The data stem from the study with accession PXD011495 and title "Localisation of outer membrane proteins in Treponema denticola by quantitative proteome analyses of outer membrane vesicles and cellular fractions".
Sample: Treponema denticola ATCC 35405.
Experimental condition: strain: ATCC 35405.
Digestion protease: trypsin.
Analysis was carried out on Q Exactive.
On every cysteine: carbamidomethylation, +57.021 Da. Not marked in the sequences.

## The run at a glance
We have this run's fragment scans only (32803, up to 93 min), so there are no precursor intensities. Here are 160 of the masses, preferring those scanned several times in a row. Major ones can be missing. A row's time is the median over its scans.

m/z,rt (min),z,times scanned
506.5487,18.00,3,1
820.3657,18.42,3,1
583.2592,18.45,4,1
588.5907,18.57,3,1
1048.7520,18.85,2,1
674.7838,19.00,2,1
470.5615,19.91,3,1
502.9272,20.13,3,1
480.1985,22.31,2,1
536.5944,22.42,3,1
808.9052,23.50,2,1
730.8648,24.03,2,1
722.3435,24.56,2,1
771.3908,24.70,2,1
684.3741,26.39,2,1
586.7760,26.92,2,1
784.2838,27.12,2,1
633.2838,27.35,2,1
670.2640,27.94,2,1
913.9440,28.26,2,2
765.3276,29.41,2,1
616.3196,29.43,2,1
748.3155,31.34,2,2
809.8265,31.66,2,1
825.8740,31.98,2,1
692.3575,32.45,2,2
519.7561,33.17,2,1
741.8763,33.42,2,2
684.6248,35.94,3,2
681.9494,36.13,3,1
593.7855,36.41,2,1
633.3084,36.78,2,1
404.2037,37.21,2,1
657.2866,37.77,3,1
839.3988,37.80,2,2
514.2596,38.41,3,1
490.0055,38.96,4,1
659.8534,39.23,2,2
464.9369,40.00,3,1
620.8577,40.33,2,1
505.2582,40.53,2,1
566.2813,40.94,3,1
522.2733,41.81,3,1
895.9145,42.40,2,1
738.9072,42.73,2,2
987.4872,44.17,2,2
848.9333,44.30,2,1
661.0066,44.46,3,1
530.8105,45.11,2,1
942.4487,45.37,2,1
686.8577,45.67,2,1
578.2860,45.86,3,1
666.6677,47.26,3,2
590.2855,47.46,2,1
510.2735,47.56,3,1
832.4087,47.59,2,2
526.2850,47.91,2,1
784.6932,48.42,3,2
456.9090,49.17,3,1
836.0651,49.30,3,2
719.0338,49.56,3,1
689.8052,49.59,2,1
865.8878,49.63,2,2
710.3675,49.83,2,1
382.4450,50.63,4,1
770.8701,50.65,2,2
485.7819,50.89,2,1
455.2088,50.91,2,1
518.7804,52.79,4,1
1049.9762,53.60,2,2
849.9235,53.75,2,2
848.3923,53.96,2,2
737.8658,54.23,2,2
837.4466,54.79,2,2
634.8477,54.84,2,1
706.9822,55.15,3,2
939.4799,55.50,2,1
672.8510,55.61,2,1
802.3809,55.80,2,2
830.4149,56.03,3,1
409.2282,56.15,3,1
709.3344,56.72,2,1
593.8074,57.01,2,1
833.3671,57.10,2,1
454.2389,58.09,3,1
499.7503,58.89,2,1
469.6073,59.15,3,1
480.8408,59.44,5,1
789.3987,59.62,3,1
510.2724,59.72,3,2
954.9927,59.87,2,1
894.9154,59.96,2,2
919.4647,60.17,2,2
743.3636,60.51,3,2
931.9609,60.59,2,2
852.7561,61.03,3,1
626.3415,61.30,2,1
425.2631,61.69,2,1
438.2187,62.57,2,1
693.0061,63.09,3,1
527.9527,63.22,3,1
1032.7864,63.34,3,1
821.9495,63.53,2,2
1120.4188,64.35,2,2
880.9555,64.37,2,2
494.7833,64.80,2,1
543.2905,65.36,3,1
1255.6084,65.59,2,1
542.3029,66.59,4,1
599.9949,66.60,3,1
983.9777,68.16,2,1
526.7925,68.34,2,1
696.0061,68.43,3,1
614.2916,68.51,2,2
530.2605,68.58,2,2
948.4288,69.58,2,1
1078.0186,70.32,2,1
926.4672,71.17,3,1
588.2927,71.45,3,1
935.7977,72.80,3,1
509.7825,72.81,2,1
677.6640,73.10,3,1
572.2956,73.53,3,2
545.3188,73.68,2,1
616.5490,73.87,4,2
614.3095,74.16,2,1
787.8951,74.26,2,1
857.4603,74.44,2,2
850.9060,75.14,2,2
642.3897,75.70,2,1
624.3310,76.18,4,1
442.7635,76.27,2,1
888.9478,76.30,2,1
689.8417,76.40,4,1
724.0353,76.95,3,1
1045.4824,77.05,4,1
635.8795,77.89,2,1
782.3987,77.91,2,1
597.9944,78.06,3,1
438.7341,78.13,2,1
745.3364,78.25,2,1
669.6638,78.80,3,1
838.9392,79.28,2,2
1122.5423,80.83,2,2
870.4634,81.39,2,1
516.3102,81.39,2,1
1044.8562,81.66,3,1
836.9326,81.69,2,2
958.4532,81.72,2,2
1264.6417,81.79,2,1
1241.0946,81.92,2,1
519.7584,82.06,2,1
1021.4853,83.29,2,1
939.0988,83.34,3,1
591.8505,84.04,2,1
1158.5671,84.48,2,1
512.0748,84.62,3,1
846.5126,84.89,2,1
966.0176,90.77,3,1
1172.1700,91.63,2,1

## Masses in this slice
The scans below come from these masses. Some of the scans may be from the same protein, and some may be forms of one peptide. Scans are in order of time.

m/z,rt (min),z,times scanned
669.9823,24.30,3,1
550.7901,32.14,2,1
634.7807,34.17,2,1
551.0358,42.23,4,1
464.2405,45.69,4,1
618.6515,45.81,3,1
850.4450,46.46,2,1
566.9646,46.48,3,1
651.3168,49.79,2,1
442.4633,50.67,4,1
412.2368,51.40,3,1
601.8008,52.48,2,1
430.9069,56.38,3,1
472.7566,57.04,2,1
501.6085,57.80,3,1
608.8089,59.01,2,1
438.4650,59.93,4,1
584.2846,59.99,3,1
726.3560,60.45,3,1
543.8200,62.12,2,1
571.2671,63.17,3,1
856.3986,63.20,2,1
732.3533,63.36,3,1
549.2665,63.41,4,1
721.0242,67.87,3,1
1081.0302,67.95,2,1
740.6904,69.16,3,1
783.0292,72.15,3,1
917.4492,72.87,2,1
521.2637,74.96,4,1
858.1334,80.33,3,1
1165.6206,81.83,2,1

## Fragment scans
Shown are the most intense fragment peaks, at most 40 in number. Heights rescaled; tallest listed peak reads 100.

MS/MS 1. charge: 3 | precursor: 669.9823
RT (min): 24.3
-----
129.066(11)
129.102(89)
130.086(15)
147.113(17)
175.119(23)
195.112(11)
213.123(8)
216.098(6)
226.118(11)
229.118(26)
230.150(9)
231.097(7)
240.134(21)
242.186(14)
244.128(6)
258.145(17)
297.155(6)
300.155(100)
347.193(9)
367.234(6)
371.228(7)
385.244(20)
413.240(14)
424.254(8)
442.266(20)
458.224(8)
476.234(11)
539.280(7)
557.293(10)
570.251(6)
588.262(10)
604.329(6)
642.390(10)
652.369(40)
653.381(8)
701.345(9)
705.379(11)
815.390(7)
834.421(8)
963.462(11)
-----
Fragment ions: 147.113 y1 | 347.193 y3 | 476.234 y4 | 604.329 y5 | 705.379 y6 | 834.421 y7 | 963.462 y8 | 129.066 b2 | 216.098 b3 | 588.262 b6 | 701.345 b7 | 815.390 b8 | 129.102 y1-18 | 130.086 y1-17 | 258.145 y2-18 | 458.224 y4-18 | 570.251 b6-18 | 371.228 internal KEL
Peptide: AGSDKELNTEEETKEAEK, confident

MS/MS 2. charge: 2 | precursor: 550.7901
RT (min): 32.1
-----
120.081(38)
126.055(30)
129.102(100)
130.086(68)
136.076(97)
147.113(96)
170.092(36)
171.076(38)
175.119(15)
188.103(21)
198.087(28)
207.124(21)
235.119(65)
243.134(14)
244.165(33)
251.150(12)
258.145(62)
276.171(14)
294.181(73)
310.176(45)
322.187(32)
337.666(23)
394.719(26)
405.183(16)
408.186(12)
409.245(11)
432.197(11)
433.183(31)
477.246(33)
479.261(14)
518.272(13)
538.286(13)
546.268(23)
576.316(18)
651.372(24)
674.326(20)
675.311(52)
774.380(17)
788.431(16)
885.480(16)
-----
Fragment ions: 147.113 y1 | 310.176 y2 | 409.245 y3 | 538.286 y4 | 651.372 y5 | 788.431 y6 | 394.719 y6^2 | 885.480 y7 | 129.102 y1-18 | 130.086 y1-17 | 198.087 b2-18 | 432.197 b4-18 | 433.183 b4-17 | 546.268 b5-17 | 674.326 b6-18 | 675.311 b6-17 | 337.666 b6-18^2 | 774.380 b7-17 | 188.103 a2 | 207.124 internal PH-28 | 235.119 internal PH | 243.134 internal LE | 251.150 internal HL | 477.246 internal PHLE | 479.261 internal HLEV | 576.316 internal PHLEV | 136.076 immonium Y
Peptide: QSPHLEVYK, confident

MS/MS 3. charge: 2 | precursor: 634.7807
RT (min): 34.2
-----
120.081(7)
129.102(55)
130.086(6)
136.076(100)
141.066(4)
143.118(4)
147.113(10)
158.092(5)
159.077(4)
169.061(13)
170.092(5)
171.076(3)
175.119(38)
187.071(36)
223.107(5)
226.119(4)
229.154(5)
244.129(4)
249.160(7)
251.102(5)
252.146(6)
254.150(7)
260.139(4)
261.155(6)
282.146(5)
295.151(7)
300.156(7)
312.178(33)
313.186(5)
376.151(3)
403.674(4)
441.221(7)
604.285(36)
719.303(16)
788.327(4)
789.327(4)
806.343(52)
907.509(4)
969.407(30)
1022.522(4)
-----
Fragment ions: 175.119 y1 | 312.178 y2 | 441.221 y3 | 604.285 y4 | 806.343 y6 | 403.674 y6^2 | 969.407 y7 | 187.071 b2 | 300.156 b3 | 158.092 y1-17 | 295.151 y2-17 | 788.327 y6-18 | 169.061 b2-18 | 282.146 b3-18 | 159.077 a2 | 223.107 internal YS-28 | 251.102 internal YS | 136.076 immonium Y
Peptide: EGLYSDYEHR, confident

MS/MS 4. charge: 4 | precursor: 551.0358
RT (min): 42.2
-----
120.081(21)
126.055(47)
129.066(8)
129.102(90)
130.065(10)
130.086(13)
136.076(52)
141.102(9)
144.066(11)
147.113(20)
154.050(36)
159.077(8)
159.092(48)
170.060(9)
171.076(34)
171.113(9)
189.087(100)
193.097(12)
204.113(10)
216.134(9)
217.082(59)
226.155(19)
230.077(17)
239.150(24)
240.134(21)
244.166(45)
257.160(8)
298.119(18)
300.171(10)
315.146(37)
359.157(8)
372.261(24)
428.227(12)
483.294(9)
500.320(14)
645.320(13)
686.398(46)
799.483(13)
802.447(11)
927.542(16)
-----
Fragment ions: 147.113 y1 | 244.166 y2 | 372.261 y3 | 500.320 y4 | 686.398 y5 | 799.483 y6 | 927.542 y8 | 217.082 b2 | 129.102 y1-18 | 130.086 y1-17 | 226.155 y2-18 | 483.294 y4-17 | 189.087 a2 | 129.066 internal AG | 159.077 internal AS | 216.134 internal SK | 230.077 internal ND | 257.160 internal QK | 300.171 internal IW | 315.146 internal WQ | 359.157 internal TEQ | 428.227 internal IWQ | 159.092 immonium W
Peptide: SEASKTEQINDAGAIWQKPK, probable

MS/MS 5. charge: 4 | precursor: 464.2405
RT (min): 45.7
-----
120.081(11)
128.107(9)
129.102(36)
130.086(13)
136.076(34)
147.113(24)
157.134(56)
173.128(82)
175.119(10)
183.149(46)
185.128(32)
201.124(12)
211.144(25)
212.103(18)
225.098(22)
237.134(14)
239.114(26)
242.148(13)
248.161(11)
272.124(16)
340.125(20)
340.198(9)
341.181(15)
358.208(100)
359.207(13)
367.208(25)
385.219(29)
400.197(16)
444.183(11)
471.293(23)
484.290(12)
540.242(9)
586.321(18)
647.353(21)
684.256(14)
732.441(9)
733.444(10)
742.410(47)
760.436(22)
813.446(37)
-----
Fragment ions: 147.113 y1 | 248.161 y2 | 385.219 y3 | 484.290 y4 | 647.353 y5 | 760.436 y6 | 367.208 y9^3 | 201.124 b2 | 540.242 b5 | 129.102 y1-18 | 130.086 y1-17 | 173.128 a2 | 340.125 internal SHD | 400.197 internal YVH | 136.076 immonium Y
Peptide: SLSHDSQEPLLYVHTK, confident
Further peaks fit a co-eluting peptide: IAGVDLPNK [z=2] - 185.128 b2 | 242.148 b3 | 358.208 y3 | 471.293 y4 | 586.321 y5 | 742.410 y7 | 813.446 y8

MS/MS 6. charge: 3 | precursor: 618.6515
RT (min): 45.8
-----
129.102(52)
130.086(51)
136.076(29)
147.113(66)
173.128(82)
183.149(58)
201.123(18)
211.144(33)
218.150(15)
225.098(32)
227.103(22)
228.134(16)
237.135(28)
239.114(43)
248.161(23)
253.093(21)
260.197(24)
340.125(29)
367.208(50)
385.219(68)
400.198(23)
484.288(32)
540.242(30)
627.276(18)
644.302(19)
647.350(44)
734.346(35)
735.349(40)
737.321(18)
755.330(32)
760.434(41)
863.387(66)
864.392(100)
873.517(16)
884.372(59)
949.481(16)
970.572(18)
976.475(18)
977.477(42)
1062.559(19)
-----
The same neutral mass as scan 5, at another charge and at about the same time. Shared peaks include that scan's b2, b5, y1, y2, y3, y4, y5 and y6.
Fragment ions: 147.113 y1 | 248.161 y2 | 385.219 y3 | 484.288 y4 | 647.350 y5 | 760.434 y6 | 873.517 y7 | 970.572 y8 | 201.123 b2 | 540.242 b5 | 627.276 b6 | 755.330 b7 | 884.372 b8 | 129.102 y1-18 | 130.086 y1-17 | 367.208 y3-18 | 737.321 b7-18 | 173.128 a2 | 183.149 internal PL-28 | 211.144 internal PL | 225.098 internal SH | 227.103 internal EP | 237.135 internal VH | 239.114 internal HT | 253.093 internal HD | 340.125 internal SHD | 400.198 internal YVH | 136.076 immonium Y
Peptide: SLSHDSQEPLLYVHTK, confident

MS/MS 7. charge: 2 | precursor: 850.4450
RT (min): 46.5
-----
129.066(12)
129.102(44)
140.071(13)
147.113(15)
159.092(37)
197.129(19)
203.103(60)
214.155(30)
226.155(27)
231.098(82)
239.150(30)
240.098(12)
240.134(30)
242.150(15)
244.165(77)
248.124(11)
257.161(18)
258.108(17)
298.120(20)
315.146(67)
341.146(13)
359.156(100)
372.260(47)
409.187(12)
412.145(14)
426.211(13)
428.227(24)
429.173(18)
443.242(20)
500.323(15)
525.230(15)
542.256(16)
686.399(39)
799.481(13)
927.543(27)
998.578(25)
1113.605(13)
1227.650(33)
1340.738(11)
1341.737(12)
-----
Fragment ions: 147.113 y1 | 244.165 y2 | 372.260 y3 | 500.323 y4 | 686.399 y5 | 799.481 y6 | 927.543 y8 | 998.578 y9 | 1113.605 y10 | 1227.650 y11 | 1340.738 y12 | 231.098 b2 | 359.156 b3 | 129.102 y1-18 | 226.155 y2-18 | 341.146 b3-18 | 203.103 a2 | 129.066 internal AG | 214.155 internal QI-28 | 240.098 internal EQ-18 | 242.150 internal QI | 257.161 internal QK | 258.108 internal EQ | 315.146 internal WQ | 428.227 internal IWQ | 443.242 internal WQK | 159.092 immonium W | 1341.737 y12+i
Peptide: TEQINDAGAIWQKPK via the M+1 peak, confident

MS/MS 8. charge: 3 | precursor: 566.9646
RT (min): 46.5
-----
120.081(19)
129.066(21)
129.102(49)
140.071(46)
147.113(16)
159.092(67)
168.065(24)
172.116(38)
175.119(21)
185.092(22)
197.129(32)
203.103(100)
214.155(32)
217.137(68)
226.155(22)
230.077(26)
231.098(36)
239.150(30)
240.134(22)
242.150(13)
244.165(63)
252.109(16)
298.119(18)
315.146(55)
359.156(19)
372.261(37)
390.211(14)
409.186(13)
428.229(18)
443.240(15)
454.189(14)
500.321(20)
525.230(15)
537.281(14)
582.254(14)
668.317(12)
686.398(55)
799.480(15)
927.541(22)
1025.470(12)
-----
Relative to scan 4, the neutral mass is about 502.24 Da lighter. Shared peaks include scan 4's y1, y2, y3, y4, y5, y6 and y8.
Fragment ions: 147.113 y1 | 244.165 y2 | 372.261 y3 | 500.321 y4 | 686.398 y5 | 799.480 y6 | 927.541 y8 | 231.098 b2 | 359.156 b3 | 129.102 y1-18 | 226.155 y2-18 | 242.150 y4-17^2 | 203.103 a2 | 428.229 internal IWQ | 443.240 internal WQK | 159.092 immonium W
Peptide: TEQINDAGAIWQKPK, confident

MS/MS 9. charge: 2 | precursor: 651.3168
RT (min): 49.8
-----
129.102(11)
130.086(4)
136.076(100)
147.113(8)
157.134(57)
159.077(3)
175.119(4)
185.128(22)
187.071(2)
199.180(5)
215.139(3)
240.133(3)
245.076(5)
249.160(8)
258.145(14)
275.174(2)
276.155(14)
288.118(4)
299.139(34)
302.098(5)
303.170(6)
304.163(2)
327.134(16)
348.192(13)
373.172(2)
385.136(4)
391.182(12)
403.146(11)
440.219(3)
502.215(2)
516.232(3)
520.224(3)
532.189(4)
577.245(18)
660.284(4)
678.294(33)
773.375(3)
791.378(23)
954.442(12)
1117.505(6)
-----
Fragment ions: 147.113 y1 | 276.155 y2 | 391.182 y3 | 520.224 y4 | 577.245 y5 | 678.294 y6 | 791.378 y7 | 954.442 y8 | 1117.505 y9 | 185.128 b2 | 348.192 b3 | 129.102 y1-18 | 130.086 y1-17 | 258.145 y2-18 | 373.172 y3-18 | 502.215 y4-18 | 660.284 y6-18 | 157.134 a2 | 159.077 internal TG | 187.071 internal GE | 215.139 internal IT | 245.076 internal ED | 288.118 internal TGE | 299.139 internal YY-28 | 302.098 internal GED | 327.134 internal YY | 403.146 internal TGED | 440.219 internal IYY | 136.076 immonium Y
Peptide: AIYYITGEDEK, confident

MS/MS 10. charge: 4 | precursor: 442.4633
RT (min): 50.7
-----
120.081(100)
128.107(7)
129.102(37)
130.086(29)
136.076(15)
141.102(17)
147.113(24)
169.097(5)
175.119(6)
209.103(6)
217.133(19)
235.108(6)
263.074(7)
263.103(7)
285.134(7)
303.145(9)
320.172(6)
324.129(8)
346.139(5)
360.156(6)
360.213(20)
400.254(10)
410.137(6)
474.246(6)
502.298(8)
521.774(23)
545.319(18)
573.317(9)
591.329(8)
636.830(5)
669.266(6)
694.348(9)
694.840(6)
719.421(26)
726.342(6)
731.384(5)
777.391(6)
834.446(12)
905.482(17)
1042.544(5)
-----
Fragment ions: 147.113 y1 | 400.254 y4 | 719.421 y6 | 360.213 y6^2 | 834.446 y7 | 905.482 y8 | 1042.544 y9 | 521.774 y9^2 | 726.342 y12^2 | 169.097 b2 | 129.102 y1-18 | 130.086 y1-17 | 141.102 a2 | 209.103 internal HA | 235.108 internal FD-28 | 263.103 internal FD | 285.134 internal FH | 320.172 internal YR | 324.129 internal HAD | 360.156 internal PFD | 410.137 internal FDM[Oxidation] | 474.246 internal YRPG | 120.081 immonium F | 136.076 immonium Y
Peptide: APFDM[Oxidation]FHADYRPGVK, confident

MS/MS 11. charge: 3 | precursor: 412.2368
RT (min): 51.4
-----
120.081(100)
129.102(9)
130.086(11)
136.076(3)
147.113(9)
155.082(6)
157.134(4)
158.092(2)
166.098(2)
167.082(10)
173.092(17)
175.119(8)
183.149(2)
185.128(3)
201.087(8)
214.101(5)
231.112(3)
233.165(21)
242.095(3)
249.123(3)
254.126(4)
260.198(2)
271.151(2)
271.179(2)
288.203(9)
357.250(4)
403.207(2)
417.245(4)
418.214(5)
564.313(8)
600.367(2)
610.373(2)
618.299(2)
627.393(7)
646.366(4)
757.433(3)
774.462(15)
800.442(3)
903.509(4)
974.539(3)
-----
Fragment ions: 147.113 y1 | 260.198 y2 | 357.250 y3 | 627.393 y5 | 774.462 y6 | 903.509 y7 | 974.539 y8 | 129.102 y1-18 | 130.086 y1-17 | 610.373 y5-17 | 757.433 y6-17 | 233.165 a2 | 157.134 internal IA-28 | 173.092 internal AE-28 | 185.128 internal IA | 201.087 internal AE | 271.151 internal NR | 120.081 immonium F
Peptide: FIAEFNRPLK, confident

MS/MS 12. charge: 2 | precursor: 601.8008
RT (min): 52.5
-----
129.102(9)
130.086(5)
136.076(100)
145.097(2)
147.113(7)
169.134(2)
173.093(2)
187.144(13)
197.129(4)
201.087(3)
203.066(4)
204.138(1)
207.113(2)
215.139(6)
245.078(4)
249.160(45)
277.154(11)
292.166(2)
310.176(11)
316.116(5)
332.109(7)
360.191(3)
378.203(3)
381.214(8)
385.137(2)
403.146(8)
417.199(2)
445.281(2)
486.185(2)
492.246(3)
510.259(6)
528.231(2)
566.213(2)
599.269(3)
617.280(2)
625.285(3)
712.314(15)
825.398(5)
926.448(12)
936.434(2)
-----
Fragment ions: 147.113 y1 | 310.176 y2 | 381.214 y3 | 510.259 y4 | 625.285 y5 | 712.314 y6 | 825.398 y7 | 926.448 y8 | 277.154 b2 | 378.203 b3 | 129.102 y1-18 | 130.086 y1-17 | 292.166 y2-18 | 492.246 y4-18 | 360.191 b3-18 | 249.160 a2 | 173.093 internal EA-28 | 187.144 internal LT-28 | 197.129 internal LT-18 | 201.087 internal EA | 203.066 internal SD | 215.139 internal LT | 245.078 internal DE | 316.116 internal DEA | 332.109 internal SDE | 403.146 internal SDEA | 417.199 internal TLSD | 136.076 immonium Y
Peptide: YLTLSDEAYK, confident

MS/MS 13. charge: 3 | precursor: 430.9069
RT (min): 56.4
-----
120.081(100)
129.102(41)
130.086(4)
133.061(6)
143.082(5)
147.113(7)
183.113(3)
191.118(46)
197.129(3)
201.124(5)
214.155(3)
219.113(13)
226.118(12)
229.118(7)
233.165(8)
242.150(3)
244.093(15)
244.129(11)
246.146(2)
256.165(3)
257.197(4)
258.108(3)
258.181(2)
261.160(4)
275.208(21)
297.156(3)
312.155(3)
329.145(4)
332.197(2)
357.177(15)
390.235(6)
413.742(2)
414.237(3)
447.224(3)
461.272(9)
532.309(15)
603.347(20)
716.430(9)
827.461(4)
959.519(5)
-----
Fragment ions: 147.113 y1 | 275.208 y2 | 390.235 y3 | 461.272 y4 | 532.309 y5 | 603.347 y6 | 716.430 y7 | 959.519 y9 | 219.113 b2 | 332.197 b3 | 447.224 b4 | 129.102 y1-18 | 130.086 y1-17 | 257.197 y2-18 | 258.181 y2-17 | 827.461 y8-17 | 413.742 y8-18^2 | 414.237 y8-17^2 | 191.118 a2 | 143.082 internal AA | 201.124 internal LD-28 | 214.155 internal QL-28 | 229.118 internal LD | 233.165 internal FL-28 | 242.150 internal QL | 244.093 internal DQ | 244.129 internal DK | 256.165 internal LAA | 258.108 internal AAD | 261.160 internal FL | 329.145 internal AAAD | 357.177 internal LDQ | 120.081 immonium F
Peptide: AFLDQLAAADKK, confident

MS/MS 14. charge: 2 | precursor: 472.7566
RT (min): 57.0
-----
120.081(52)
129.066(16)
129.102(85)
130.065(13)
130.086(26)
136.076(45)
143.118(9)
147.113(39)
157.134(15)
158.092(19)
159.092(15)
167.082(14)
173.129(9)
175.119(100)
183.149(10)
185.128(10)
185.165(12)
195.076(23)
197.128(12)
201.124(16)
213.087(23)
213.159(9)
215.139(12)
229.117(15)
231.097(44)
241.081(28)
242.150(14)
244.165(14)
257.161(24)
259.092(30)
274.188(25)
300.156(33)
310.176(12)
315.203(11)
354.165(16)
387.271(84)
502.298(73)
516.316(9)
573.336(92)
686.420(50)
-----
Fragment ions: 175.119 y1 | 274.188 y2 | 387.271 y3 | 502.298 y4 | 573.336 y5 | 686.420 y6 | 259.092 b2 | 158.092 y1-17 | 257.161 y2-17 | 241.081 b2-18 | 354.165 b3-18 | 231.097 a2 | 157.134 internal LA-28 | 185.128 internal LA | 185.165 internal LV-28 | 201.124 internal DL-28 | 213.159 internal LV | 229.117 internal DL | 300.156 internal LAD
Peptide: EELADLVR, confident

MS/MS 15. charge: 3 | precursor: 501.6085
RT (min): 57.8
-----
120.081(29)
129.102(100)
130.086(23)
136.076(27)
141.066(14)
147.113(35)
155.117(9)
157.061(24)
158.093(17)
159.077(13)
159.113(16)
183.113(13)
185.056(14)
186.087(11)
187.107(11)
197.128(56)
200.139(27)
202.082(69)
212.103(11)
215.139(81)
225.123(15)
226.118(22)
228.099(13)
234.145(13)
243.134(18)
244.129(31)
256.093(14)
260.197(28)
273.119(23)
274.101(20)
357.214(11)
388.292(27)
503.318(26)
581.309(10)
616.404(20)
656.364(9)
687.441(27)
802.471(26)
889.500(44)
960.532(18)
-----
Fragment ions: 147.113 y1 | 260.197 y2 | 388.292 y3 | 503.318 y4 | 616.404 y5 | 687.441 y6 | 802.471 y7 | 889.500 y8 | 960.532 y9 | 581.309 y11^2 | 243.134 b2 | 129.102 y1-18 | 130.086 y1-17 | 225.123 b2-18 | 215.139 a2 | 256.093 internal ASD-18 | 273.119 internal SNA | 274.101 internal ASD | 357.214 internal LDK
Peptide: ELVSNASDALDKLK, confident

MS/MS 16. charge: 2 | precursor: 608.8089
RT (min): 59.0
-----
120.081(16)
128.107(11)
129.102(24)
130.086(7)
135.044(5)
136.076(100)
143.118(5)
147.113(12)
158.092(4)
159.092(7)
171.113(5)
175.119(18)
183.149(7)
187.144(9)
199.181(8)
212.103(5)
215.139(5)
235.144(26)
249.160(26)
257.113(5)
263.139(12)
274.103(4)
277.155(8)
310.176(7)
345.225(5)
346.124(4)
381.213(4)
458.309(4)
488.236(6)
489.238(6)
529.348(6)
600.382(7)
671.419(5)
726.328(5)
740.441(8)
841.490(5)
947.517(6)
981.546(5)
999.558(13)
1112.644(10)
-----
Compared with scan 12, this peptide measures about 14.02 Da heavier. Shared peaks include that scan's b2, y1, y2 and y3. Shifted by that mass: that scan's y6 to 726.328.
Fragment ions: 147.113 y1 | 310.176 y2 | 381.213 y3 | 726.328 y6 | 277.155 b2 | 129.102 y1-18 | 130.086 y1-17 | 249.160 a2 | 346.124 internal SDE[Methyl] | 136.076 immonium Y
Peptide: YLTLSDE[Methyl]AYK, likely; or YLTLSD[Methyl]EAYK, unlikely
Too few site-determining ions to place the modification firmly.

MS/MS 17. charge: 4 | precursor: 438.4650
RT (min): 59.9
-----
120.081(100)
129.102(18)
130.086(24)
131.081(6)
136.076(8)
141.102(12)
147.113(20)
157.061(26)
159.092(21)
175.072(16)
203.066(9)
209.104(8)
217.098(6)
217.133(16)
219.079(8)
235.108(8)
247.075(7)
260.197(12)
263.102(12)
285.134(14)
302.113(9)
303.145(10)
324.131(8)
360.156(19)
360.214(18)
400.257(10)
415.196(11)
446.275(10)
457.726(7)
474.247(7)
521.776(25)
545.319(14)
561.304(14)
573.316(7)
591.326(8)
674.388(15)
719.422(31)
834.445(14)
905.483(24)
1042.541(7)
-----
Against scan 10, the neutral mass is about 15.99 Da lighter. Recurring here: scan 10's y1, y4, y6, y6^2, y7, y8, y9 and y9^2.
Fragment ions: 147.113 y1 | 400.257 y4 | 719.422 y6 | 360.214 y6^2 | 834.445 y7 | 905.483 y8 | 1042.541 y9 | 521.776 y9^2 | 129.102 y1-18 | 130.086 y1-17 | 141.102 a2 | 209.104 internal HA | 219.079 internal DM-28 | 235.108 internal FD-28 | 247.075 internal DM | 263.102 internal FD | 285.134 internal FH | 324.131 internal HAD | 360.156 internal PFD | 474.247 internal YRPG | 120.081 immonium F | 136.076 immonium Y
Peptide: APFDMFHADYRPGVK, probable

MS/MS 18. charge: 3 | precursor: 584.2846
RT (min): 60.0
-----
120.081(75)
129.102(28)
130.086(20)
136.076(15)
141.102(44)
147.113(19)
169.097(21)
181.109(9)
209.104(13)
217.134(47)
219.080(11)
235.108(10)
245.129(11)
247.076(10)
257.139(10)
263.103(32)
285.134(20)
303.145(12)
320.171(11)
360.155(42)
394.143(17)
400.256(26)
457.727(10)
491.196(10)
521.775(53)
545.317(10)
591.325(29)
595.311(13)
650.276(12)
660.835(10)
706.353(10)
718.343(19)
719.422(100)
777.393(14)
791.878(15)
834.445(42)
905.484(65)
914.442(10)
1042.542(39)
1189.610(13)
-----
Same neutral mass as scan 17, at another charge and at about the same time. Recurring here: that scan's y1, y4, y6, y7, y8, y9 and y9^2.
Fragment ions: 147.113 y1 | 400.256 y4 | 719.422 y6 | 834.445 y7 | 905.484 y8 | 1042.542 y9 | 521.775 y9^2 | 1189.610 y10 | 595.311 y10^2 | 660.835 y11^2 | 718.343 y12^2 | 791.878 y13^2 | 169.097 b2 | 129.102 y1-18 | 130.086 y1-17 | 141.102 a2 | 181.109 internal HA-28 | 209.104 internal HA | 217.134 internal PF-28 | 219.080 internal DM-28 | 235.108 internal FD-28 | 245.129 internal PF | 247.076 internal DM | 257.139 internal FH-28 | 263.103 internal FD | 285.134 internal FH | 320.171 internal YR | 360.155 internal PFD | 394.143 internal FDM | 491.196 internal PFDM | 120.081 immonium F | 136.076 immonium Y
Peptide: APFDMFHADYRPGVK, confident

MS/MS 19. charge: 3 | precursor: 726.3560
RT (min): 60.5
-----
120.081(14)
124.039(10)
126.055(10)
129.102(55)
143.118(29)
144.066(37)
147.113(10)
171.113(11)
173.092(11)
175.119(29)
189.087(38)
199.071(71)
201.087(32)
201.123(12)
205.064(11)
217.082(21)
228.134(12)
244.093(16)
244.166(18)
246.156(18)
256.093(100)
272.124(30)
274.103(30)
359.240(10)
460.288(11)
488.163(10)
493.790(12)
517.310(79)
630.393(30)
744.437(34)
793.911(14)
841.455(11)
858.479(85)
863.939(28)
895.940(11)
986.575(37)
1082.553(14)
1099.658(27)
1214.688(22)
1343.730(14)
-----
Fragment ions: 175.119 y1 | 246.156 y2 | 359.240 y3 | 460.288 y4 | 517.310 y5 | 630.393 y6 | 744.437 y7 | 858.479 y8 | 986.575 y9 | 493.790 y9^2 | 1099.658 y10 | 1214.688 y11 | 1343.730 y12 | 793.911 y14^2 | 895.940 y16^2 | 217.082 b2 | 274.103 b3 | 841.455 y8-17 | 863.939 y16-64^2 | 199.071 b2-18 | 256.093 b3-18 | 189.087 a2 | 143.118 internal GL-28 | 171.113 internal GL | 205.064 internal GM[Oxidation] | 228.134 internal NL | 244.093 internal NE | 488.163 internal NEED
Peptide: DTGLGM[Oxidation]NEEDLKNNLGTIAR, confident

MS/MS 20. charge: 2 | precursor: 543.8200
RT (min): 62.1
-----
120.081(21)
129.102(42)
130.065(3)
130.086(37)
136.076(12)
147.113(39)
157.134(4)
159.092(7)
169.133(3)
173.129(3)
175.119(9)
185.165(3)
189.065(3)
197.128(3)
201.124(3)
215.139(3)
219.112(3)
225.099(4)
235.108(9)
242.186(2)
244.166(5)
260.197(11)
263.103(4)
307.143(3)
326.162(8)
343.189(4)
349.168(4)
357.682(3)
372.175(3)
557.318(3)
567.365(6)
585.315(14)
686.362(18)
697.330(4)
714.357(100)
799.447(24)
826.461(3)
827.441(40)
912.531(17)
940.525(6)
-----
Fragment ions: 147.113 y1 | 260.197 y2 | 343.189 b2 | 585.315 b4 | 714.357 b5 | 357.682 b5^2 | 827.441 b6 | 940.525 b7 | 129.102 y1-18 | 130.086 y1-17 | 242.186 y2-18 | 326.162 b2-17 | 697.330 b5-17 | 349.168 b5-17^2 | 557.318 a4 | 686.362 a5 | 799.447 a6 | 912.531 a7 | 372.175 internal IEE | 159.092 immonium W
Peptide: WRIEEIIK, confident

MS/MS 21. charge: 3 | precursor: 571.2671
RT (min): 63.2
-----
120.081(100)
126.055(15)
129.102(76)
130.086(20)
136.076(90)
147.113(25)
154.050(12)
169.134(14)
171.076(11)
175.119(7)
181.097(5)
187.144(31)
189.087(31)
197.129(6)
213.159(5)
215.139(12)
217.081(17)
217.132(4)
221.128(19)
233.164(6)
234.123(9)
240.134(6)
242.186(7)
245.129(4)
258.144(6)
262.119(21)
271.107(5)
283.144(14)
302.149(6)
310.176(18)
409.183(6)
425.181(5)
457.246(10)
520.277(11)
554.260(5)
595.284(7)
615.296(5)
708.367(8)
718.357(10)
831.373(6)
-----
Fragment ions: 147.113 y1 | 310.176 y2 | 457.246 y3 | 718.357 y5 | 217.081 b2 | 831.373 b7 | 129.102 y1-18 | 130.086 y1-17 | 554.260 y4-17 | 189.087 a2 | 234.123 internal FN-28 | 240.134 internal KE-18 | 242.186 internal LK | 258.144 internal KE | 262.119 internal FN | 425.181 internal YFN | 120.081 immonium F | 136.076 immonium Y
Peptide: SELKEEDYFNFYK, confident

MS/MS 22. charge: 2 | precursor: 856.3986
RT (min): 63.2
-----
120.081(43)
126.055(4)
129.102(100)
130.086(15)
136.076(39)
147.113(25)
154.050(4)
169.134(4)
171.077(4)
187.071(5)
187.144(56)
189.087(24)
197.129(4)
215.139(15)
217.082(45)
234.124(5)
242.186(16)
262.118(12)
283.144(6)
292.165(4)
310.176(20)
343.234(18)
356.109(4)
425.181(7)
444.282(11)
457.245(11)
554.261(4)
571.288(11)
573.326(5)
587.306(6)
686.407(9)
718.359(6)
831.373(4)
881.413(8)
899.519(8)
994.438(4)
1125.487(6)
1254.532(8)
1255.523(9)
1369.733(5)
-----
The same neutral mass as scan 21, in a different charge state and at about the same time. The peaks in common include that scan's b2, b7, y1, y2, y3 and y5.
Fragment ions: 147.113 y1 | 310.176 y2 | 457.245 y3 | 571.288 y4 | 718.359 y5 | 881.413 y6 | 1125.487 y8 | 1254.532 y9 | 217.082 b2 | 587.306 b5 | 831.373 b7 | 994.438 b8 | 129.102 y1-18 | 130.086 y1-17 | 292.165 y2-18 | 554.261 y4-17 | 189.087 a2 | 234.124 internal FN-28 | 242.186 internal LK | 262.118 internal FN | 425.181 internal YFN | 120.081 immonium F | 136.076 immonium Y
Peptide: SELKEEDYFNFYK, confident

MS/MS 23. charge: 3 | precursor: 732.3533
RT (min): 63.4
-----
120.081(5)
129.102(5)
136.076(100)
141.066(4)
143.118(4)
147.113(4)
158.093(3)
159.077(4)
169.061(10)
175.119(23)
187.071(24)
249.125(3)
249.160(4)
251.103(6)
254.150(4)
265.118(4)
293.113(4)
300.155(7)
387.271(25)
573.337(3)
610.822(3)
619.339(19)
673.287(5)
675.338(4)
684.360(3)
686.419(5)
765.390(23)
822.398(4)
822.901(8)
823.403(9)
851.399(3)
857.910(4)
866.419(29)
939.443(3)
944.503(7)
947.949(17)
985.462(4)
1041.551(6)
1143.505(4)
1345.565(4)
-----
Fragment ions: 175.119 y1 | 387.271 y3 | 573.337 y5 | 686.419 y6 | 944.503 y8 | 619.339 y10^2 | 765.390 y12^2 | 822.901 y13^2 | 866.419 y14^2 | 947.949 y15^2 | 187.071 b2 | 300.155 b3 | 158.093 y1-17 | 610.822 y10-17^2 | 675.338 y11-17^2 | 857.910 y14-17^2 | 939.443 y15-17^2 | 169.061 b2-18 | 159.077 a2 | 251.103 internal YS | 265.118 internal YE-28 | 293.113 internal YE | 136.076 immonium Y | 823.403 y13^2+i
Peptide: EGLYSDYEHREELADLVR via the M+1 peak, confident

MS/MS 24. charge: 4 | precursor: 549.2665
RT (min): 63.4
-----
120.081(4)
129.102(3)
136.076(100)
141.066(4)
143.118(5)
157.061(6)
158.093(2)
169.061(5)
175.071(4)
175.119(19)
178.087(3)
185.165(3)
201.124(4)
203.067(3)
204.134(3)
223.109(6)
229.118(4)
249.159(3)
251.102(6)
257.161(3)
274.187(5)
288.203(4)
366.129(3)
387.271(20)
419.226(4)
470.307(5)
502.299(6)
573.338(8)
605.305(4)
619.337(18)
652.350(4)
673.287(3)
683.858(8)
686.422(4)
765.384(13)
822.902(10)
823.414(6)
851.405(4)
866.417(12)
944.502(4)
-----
Against scan 14, this peptide measures about 1249.54 Da heavier. Shared peaks include that scan's y1, y2, y3, y4, y5 and y6.
Fragment ions: 175.119 y1 | 274.187 y2 | 387.271 y3 | 502.299 y4 | 573.338 y5 | 686.422 y6 | 944.502 y8 | 619.337 y10^2 | 683.858 y11^2 | 765.384 y12^2 | 822.902 y13^2 | 866.417 y14^2 | 158.093 y1-17 | 257.161 y2-17 | 169.061 b2-18 | 175.071 internal SD-28 | 201.124 internal DL-28 | 203.067 internal SD | 223.109 internal YS-28 | 229.118 internal DL | 251.102 internal YS | 366.129 internal YSD | 136.076 immonium Y
Peptide: EGLYSDYEHREELADLVR, confident

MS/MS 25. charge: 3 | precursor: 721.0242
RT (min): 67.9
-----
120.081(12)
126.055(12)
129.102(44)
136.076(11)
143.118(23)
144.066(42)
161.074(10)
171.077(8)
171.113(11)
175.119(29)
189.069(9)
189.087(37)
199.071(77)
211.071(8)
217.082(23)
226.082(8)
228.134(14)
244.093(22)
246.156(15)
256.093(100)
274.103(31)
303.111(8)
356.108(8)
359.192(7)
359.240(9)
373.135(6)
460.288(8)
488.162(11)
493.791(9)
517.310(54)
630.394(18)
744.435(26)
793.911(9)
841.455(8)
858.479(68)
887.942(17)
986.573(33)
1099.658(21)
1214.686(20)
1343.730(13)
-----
Compared with scan 19, the neutral mass is about 16.00 Da lighter. The peaks in common include scan 19's y7, y8, y9, y9^2, y10, y11, y12 and y14^2. Moved by the same mass, divided by the ion's charge: scan 19's y16^2 to 887.942.
Fragment ions: 175.119 y1 | 246.156 y2 | 359.240 y3 | 460.288 y4 | 517.310 y5 | 630.394 y6 | 744.435 y7 | 858.479 y8 | 986.573 y9 | 493.791 y9^2 | 1099.658 y10 | 1214.686 y11 | 1343.730 y12 | 793.911 y14^2 | 887.942 y16^2 | 217.082 b2 | 274.103 b3 | 841.455 y8-17 | 199.071 b2-18 | 256.093 b3-18 | 189.087 a2 | 143.118 internal GL-28 | 161.074 internal GM-28 | 171.113 internal GL | 189.069 internal GM | 226.082 internal NE-18 | 228.134 internal NL | 244.093 internal NE | 303.111 internal GMN | 373.135 internal NEE | 488.162 internal NEED
Peptide: DTGLGMNEEDLKNNLGTIAR, confident

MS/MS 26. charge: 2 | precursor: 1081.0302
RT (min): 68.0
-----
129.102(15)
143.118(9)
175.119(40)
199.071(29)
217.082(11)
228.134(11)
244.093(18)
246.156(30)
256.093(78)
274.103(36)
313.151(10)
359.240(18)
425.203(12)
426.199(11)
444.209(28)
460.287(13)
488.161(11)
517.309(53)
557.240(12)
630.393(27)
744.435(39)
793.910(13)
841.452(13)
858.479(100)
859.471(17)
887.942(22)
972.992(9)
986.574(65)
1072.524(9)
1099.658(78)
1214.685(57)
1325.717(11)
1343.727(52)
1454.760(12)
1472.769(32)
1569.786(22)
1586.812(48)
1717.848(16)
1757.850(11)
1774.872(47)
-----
Same neutral mass as scan 25, in a different charge state and at about the same time. The peaks in common include scan 25's y7, y8, y9, y10, y11, y12, y14^2 and y16^2.
Fragment ions: 175.119 y1 | 246.156 y2 | 359.240 y3 | 460.287 y4 | 517.309 y5 | 630.393 y6 | 744.435 y7 | 858.479 y8 | 986.574 y9 | 1099.658 y10 | 1214.685 y11 | 1343.727 y12 | 1472.769 y13 | 1586.812 y14 | 793.910 y14^2 | 1717.848 y15 | 1774.872 y16 | 887.942 y16^2 | 972.992 y18^2 | 217.082 b2 | 274.103 b3 | 444.209 b5 | 841.452 y8-17 | 1325.717 y12-18 | 1454.760 y13-18 | 1569.786 y14-17 | 1757.850 y16-17 | 199.071 b2-18 | 256.093 b3-18 | 426.199 b5-18 | 557.240 b6-18 | 1072.524 precursor-17^2 | 228.134 internal NL | 244.093 internal NE | 488.161 internal NEED
Peptide: DTGLGMNEEDLKNNLGTIAR, confident

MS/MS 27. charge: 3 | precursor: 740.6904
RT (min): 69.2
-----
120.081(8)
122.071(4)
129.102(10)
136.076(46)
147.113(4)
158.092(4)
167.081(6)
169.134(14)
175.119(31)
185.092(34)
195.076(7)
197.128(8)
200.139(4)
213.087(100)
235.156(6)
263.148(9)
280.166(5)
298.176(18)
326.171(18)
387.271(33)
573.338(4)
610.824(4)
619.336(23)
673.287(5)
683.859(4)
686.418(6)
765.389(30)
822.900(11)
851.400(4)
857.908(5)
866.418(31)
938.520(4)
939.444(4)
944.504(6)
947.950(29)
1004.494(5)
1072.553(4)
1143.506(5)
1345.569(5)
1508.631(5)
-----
Against scan 24, this peptide measures about 26.01 Da heavier. Shared peaks include that scan's y5, y6, y8, y10^2, y11^2, y12^2, y13^2 and y14^2.
Fragment ions: 175.119 y1 | 387.271 y3 | 573.338 y5 | 686.418 y6 | 944.504 y8 | 619.336 y10^2 | 683.859 y11^2 | 765.389 y12^2 | 822.900 y13^2 | 866.418 y14^2 | 947.950 y15^2 | 1004.494 y16^2 | 213.087 b2 | 326.171 b3 | 158.092 y1-17 | 610.824 y10-17^2 | 857.908 y14-17^2 | 939.444 y15-17^2 | 195.076 b2-18 | 673.287 b6-18 | 185.092 a2 | 298.176 a3 | 136.076 immonium Y
Peptide: [Delta:H(2)C(2)]-EGLYSDYEHREELADLVR, probable

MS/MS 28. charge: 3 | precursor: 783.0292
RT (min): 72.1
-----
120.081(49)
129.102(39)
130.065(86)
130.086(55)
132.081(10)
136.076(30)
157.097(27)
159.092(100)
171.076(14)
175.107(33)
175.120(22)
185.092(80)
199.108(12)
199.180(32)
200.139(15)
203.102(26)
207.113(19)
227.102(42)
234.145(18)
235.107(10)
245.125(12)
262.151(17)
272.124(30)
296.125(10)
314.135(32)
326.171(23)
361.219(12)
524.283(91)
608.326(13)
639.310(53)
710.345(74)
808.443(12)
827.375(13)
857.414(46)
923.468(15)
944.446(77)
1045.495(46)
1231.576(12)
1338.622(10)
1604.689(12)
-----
Fragment ions: 175.120 y1 | 262.151 y2 | 361.219 y3 | 524.283 y4 | 639.310 y5 | 710.345 y6 | 857.414 y7 | 944.446 y8 | 1045.495 y9 | 1231.576 y10 | 1604.689 y13 | 203.102 b2 | 245.125 y2-17 | 185.092 b2-18 | 272.124 b3-18 | 175.107 a2 | 199.108 internal PE-28 | 207.113 internal SF-28 | 227.102 internal PE | 235.107 internal SF | 296.125 internal SPE-18 | 314.135 internal SPE | 326.171 internal PEV | 120.081 immonium F | 136.076 immonium Y | 159.092 immonium W
Peptide: TTSPEVKEDEWTSFADYVSR, confident
Further peaks fit a co-eluting peptide: LLDNWDSLSSTVSK [z=2] - 234.145 y2 | 608.326 y6 | 808.443 y8 | 923.468 y9 | 1338.622 y12

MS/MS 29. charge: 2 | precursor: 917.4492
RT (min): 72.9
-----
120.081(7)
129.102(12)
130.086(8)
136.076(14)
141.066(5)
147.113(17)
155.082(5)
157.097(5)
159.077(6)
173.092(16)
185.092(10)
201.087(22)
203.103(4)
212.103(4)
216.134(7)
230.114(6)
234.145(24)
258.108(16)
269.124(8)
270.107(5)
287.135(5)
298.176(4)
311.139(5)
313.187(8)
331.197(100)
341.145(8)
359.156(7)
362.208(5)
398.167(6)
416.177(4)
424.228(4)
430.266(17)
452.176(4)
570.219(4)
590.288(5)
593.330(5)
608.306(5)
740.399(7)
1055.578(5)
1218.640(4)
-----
Fragment ions: 147.113 y1 | 234.145 y2 | 331.197 y3 | 430.266 y4 | 593.330 y5 | 740.399 y6 | 1055.578 y9 | 1218.640 y10 | 201.087 b2 | 258.108 b3 | 359.156 b4 | 129.102 y1-18 | 130.086 y1-17 | 216.134 y2-18 | 313.187 y3-18 | 341.145 b4-18 | 173.092 a2 | 230.114 a3 | 141.066 internal GT-18 | 157.097 internal PS-28 | 159.077 internal GT | 185.092 internal PS | 203.103 internal TT | 269.124 internal GTQ-18 | 287.135 internal GTQ | 311.139 internal FY | 362.208 internal TLF | 416.177 internal EGTQ | 120.081 immonium F | 136.076 immonium Y
Peptide: AEGTQEYTTLFYVPSK, confident

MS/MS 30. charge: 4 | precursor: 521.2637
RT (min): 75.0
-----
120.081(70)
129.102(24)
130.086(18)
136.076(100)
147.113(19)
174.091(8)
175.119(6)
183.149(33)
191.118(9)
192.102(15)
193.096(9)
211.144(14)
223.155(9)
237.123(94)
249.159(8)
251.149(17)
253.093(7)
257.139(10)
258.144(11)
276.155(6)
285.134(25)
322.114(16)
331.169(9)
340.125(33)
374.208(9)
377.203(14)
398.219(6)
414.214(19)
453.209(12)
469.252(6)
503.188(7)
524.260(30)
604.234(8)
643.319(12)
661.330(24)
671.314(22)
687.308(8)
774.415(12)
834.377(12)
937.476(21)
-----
Fragment ions: 147.113 y1 | 276.155 y2 | 377.203 y3 | 661.330 y5 | 331.169 y5^2 | 774.415 y6 | 937.476 y7 | 604.234 b5 | 129.102 y1-18 | 130.086 y1-17 | 258.144 y2-18 | 643.319 y5-18 | 237.123 a2 | 183.149 internal PI-28 | 211.144 internal PI | 223.155 internal HI-28 | 251.149 internal HI | 253.093 internal DH | 257.139 internal HF-28 | 285.134 internal HF | 322.114 internal SDH-18 | 340.125 internal SDH | 374.208 internal PIY | 398.219 internal LHF | 414.214 internal YLH | 453.209 internal SDHI | 469.252 internal HIAF | 503.188 internal YSDH | 120.081 immonium F | 136.076 immonium Y
Peptide: TYSDHIAFPIYLHFTEK, probable

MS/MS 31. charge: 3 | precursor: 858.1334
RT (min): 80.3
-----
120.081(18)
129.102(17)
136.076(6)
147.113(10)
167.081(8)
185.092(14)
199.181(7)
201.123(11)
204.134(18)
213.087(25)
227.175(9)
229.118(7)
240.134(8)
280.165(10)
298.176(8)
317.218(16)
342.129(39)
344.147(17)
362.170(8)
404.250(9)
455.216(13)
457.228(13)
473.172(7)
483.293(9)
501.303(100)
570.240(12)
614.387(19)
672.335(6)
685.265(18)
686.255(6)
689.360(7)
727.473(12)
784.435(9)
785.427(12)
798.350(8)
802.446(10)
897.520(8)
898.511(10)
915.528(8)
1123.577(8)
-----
Fragment ions: 147.113 y1 | 204.134 y2 | 317.218 y3 | 404.250 y4 | 501.303 y5 | 614.387 y6 | 727.473 y7 | 689.360 b6 | 802.446 b7 | 915.528 b8 | 129.102 y1-18 | 483.293 y5-18 | 240.134 b2-17 | 120.081 b2-18^2 | 672.335 b6-17 | 784.435 b7-18 | 897.520 b8-18 | 898.511 b8-17 | 167.081 internal PS-18 | 185.092 internal PS | 199.181 internal LI-28 | 201.123 internal SL | 213.087 internal PD | 227.175 internal LI | 229.118 internal EV | 280.165 internal IPS-18 | 298.176 internal IPS | 342.129 internal PDE | 344.147 internal IDD | 455.216 internal PDEI | 457.228 internal IDDI | 473.172 internal MPDE | 570.240 internal PDEID | 685.265 internal PDEIDD
Peptide: QKGFEVLIMPDEIDDIIIPSLGK via the M+2 peak, probable

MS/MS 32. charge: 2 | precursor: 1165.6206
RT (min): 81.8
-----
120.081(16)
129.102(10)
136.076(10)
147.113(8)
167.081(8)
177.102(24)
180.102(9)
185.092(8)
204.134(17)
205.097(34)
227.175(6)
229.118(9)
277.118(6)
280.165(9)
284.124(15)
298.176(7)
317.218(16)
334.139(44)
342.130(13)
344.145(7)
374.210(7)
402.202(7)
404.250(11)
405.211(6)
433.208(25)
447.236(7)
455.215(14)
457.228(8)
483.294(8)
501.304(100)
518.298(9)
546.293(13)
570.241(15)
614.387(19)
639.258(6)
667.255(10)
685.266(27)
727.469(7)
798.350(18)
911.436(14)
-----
Fragment ions: 147.113 y1 | 204.134 y2 | 317.218 y3 | 404.250 y4 | 501.304 y5 | 614.387 y6 | 727.469 y7 | 205.097 b2 | 334.139 b3 | 433.208 b4 | 546.293 b5 | 129.102 y1-18 | 483.294 y5-18 | 177.102 a2 | 405.211 a4 | 518.298 a5 | 167.081 internal PS-18 | 185.092 internal PS | 227.175 internal LI | 229.118 internal EV | 277.118 internal FE | 280.165 internal IPS-18 | 298.176 internal IPS | 342.130 internal PDE | 344.145 internal IDD | 374.210 internal LIM[Oxidation] | 455.215 internal PDEI | 457.228 internal IDDI | 570.241 internal PDEID | 685.266 internal PDEIDD | 120.081 immonium F
Peptide: GFEVLIM[Oxidation]PDEIDDIIIPSLGK, probable

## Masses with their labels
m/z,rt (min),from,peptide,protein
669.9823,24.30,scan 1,AGSDKELNTEEETKEAEK,htpG
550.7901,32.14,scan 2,QSPHLEVYK,htpG
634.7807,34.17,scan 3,EGLYSDYEHR,htpG
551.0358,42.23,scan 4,SEASKTEQINDAGAIWQKPK,htpG
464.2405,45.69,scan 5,SLSHDSQEPLLYVHTK,htpG
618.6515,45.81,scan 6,SLSHDSQEPLLYVHTK,htpG
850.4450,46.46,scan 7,TEQINDAGAIWQKPK via the M+1 peak,htpG
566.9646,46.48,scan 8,TEQINDAGAIWQKPK,htpG
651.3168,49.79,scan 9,AIYYITGEDEK,htpG
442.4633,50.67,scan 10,APFDM[Oxidation]FHADYRPGVK,htpG
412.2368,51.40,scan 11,FIAEFNRPLK,htpG
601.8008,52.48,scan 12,YLTLSDEAYK,htpG
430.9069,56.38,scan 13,AFLDQLAAADKK,htpG
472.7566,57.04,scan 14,EELADLVR,htpG
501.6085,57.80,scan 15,ELVSNASDALDKLK,htpG
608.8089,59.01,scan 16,YLTLSDE[Methyl]AYK (uncertain),"htpG, if the peptide is right"
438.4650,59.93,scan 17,APFDMFHADYRPGVK,htpG
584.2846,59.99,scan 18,APFDMFHADYRPGVK,htpG
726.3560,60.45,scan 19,DTGLGM[Oxidation]NEEDLKNNLGTIAR,htpG
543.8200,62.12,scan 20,WRIEEIIK,htpG
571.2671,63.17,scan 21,SELKEEDYFNFYK,htpG
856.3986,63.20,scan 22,SELKEEDYFNFYK,htpG
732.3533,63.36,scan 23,EGLYSDYEHREELADLVR via the M+1 peak,htpG
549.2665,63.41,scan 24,EGLYSDYEHREELADLVR,htpG
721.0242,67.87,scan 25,DTGLGMNEEDLKNNLGTIAR,htpG
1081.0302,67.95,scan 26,DTGLGMNEEDLKNNLGTIAR,htpG
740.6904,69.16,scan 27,[Delta:H(2)C(2)]-EGLYSDYEHREELADLVR,htpG
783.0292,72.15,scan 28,TTSPEVKEDEWTSFADYVSR,htpG
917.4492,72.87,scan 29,AEGTQEYTTLFYVPSK,htpG
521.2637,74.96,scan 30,TYSDHIAFPIYLHFTEK,htpG
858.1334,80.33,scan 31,QKGFEVLIMPDEIDDIIIPSLGK via the M+2 peak,htpG
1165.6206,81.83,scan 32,GFEVLIM[Oxidation]PDEIDDIIIPSLGK,htpG

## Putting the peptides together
- Scans 1, 2, 3, 4, 5, 6, 7, 8, 9, 10, 11, 12, 13, 14, 15, 17, 18, 19, 20, 21, 22, 23, 24, 25, 26, 27, 28, 29, 30, 31 and 32: 22 peptides of Chaperone protein HtpG (htpG, P61188). These scans cover residues 31-54, 77-96, 101-112, 197-221, 231-310, 386-413, 416-435, 442-452, 456-487 and 499-516 of its 640 residues. Scan 16 may belong here too.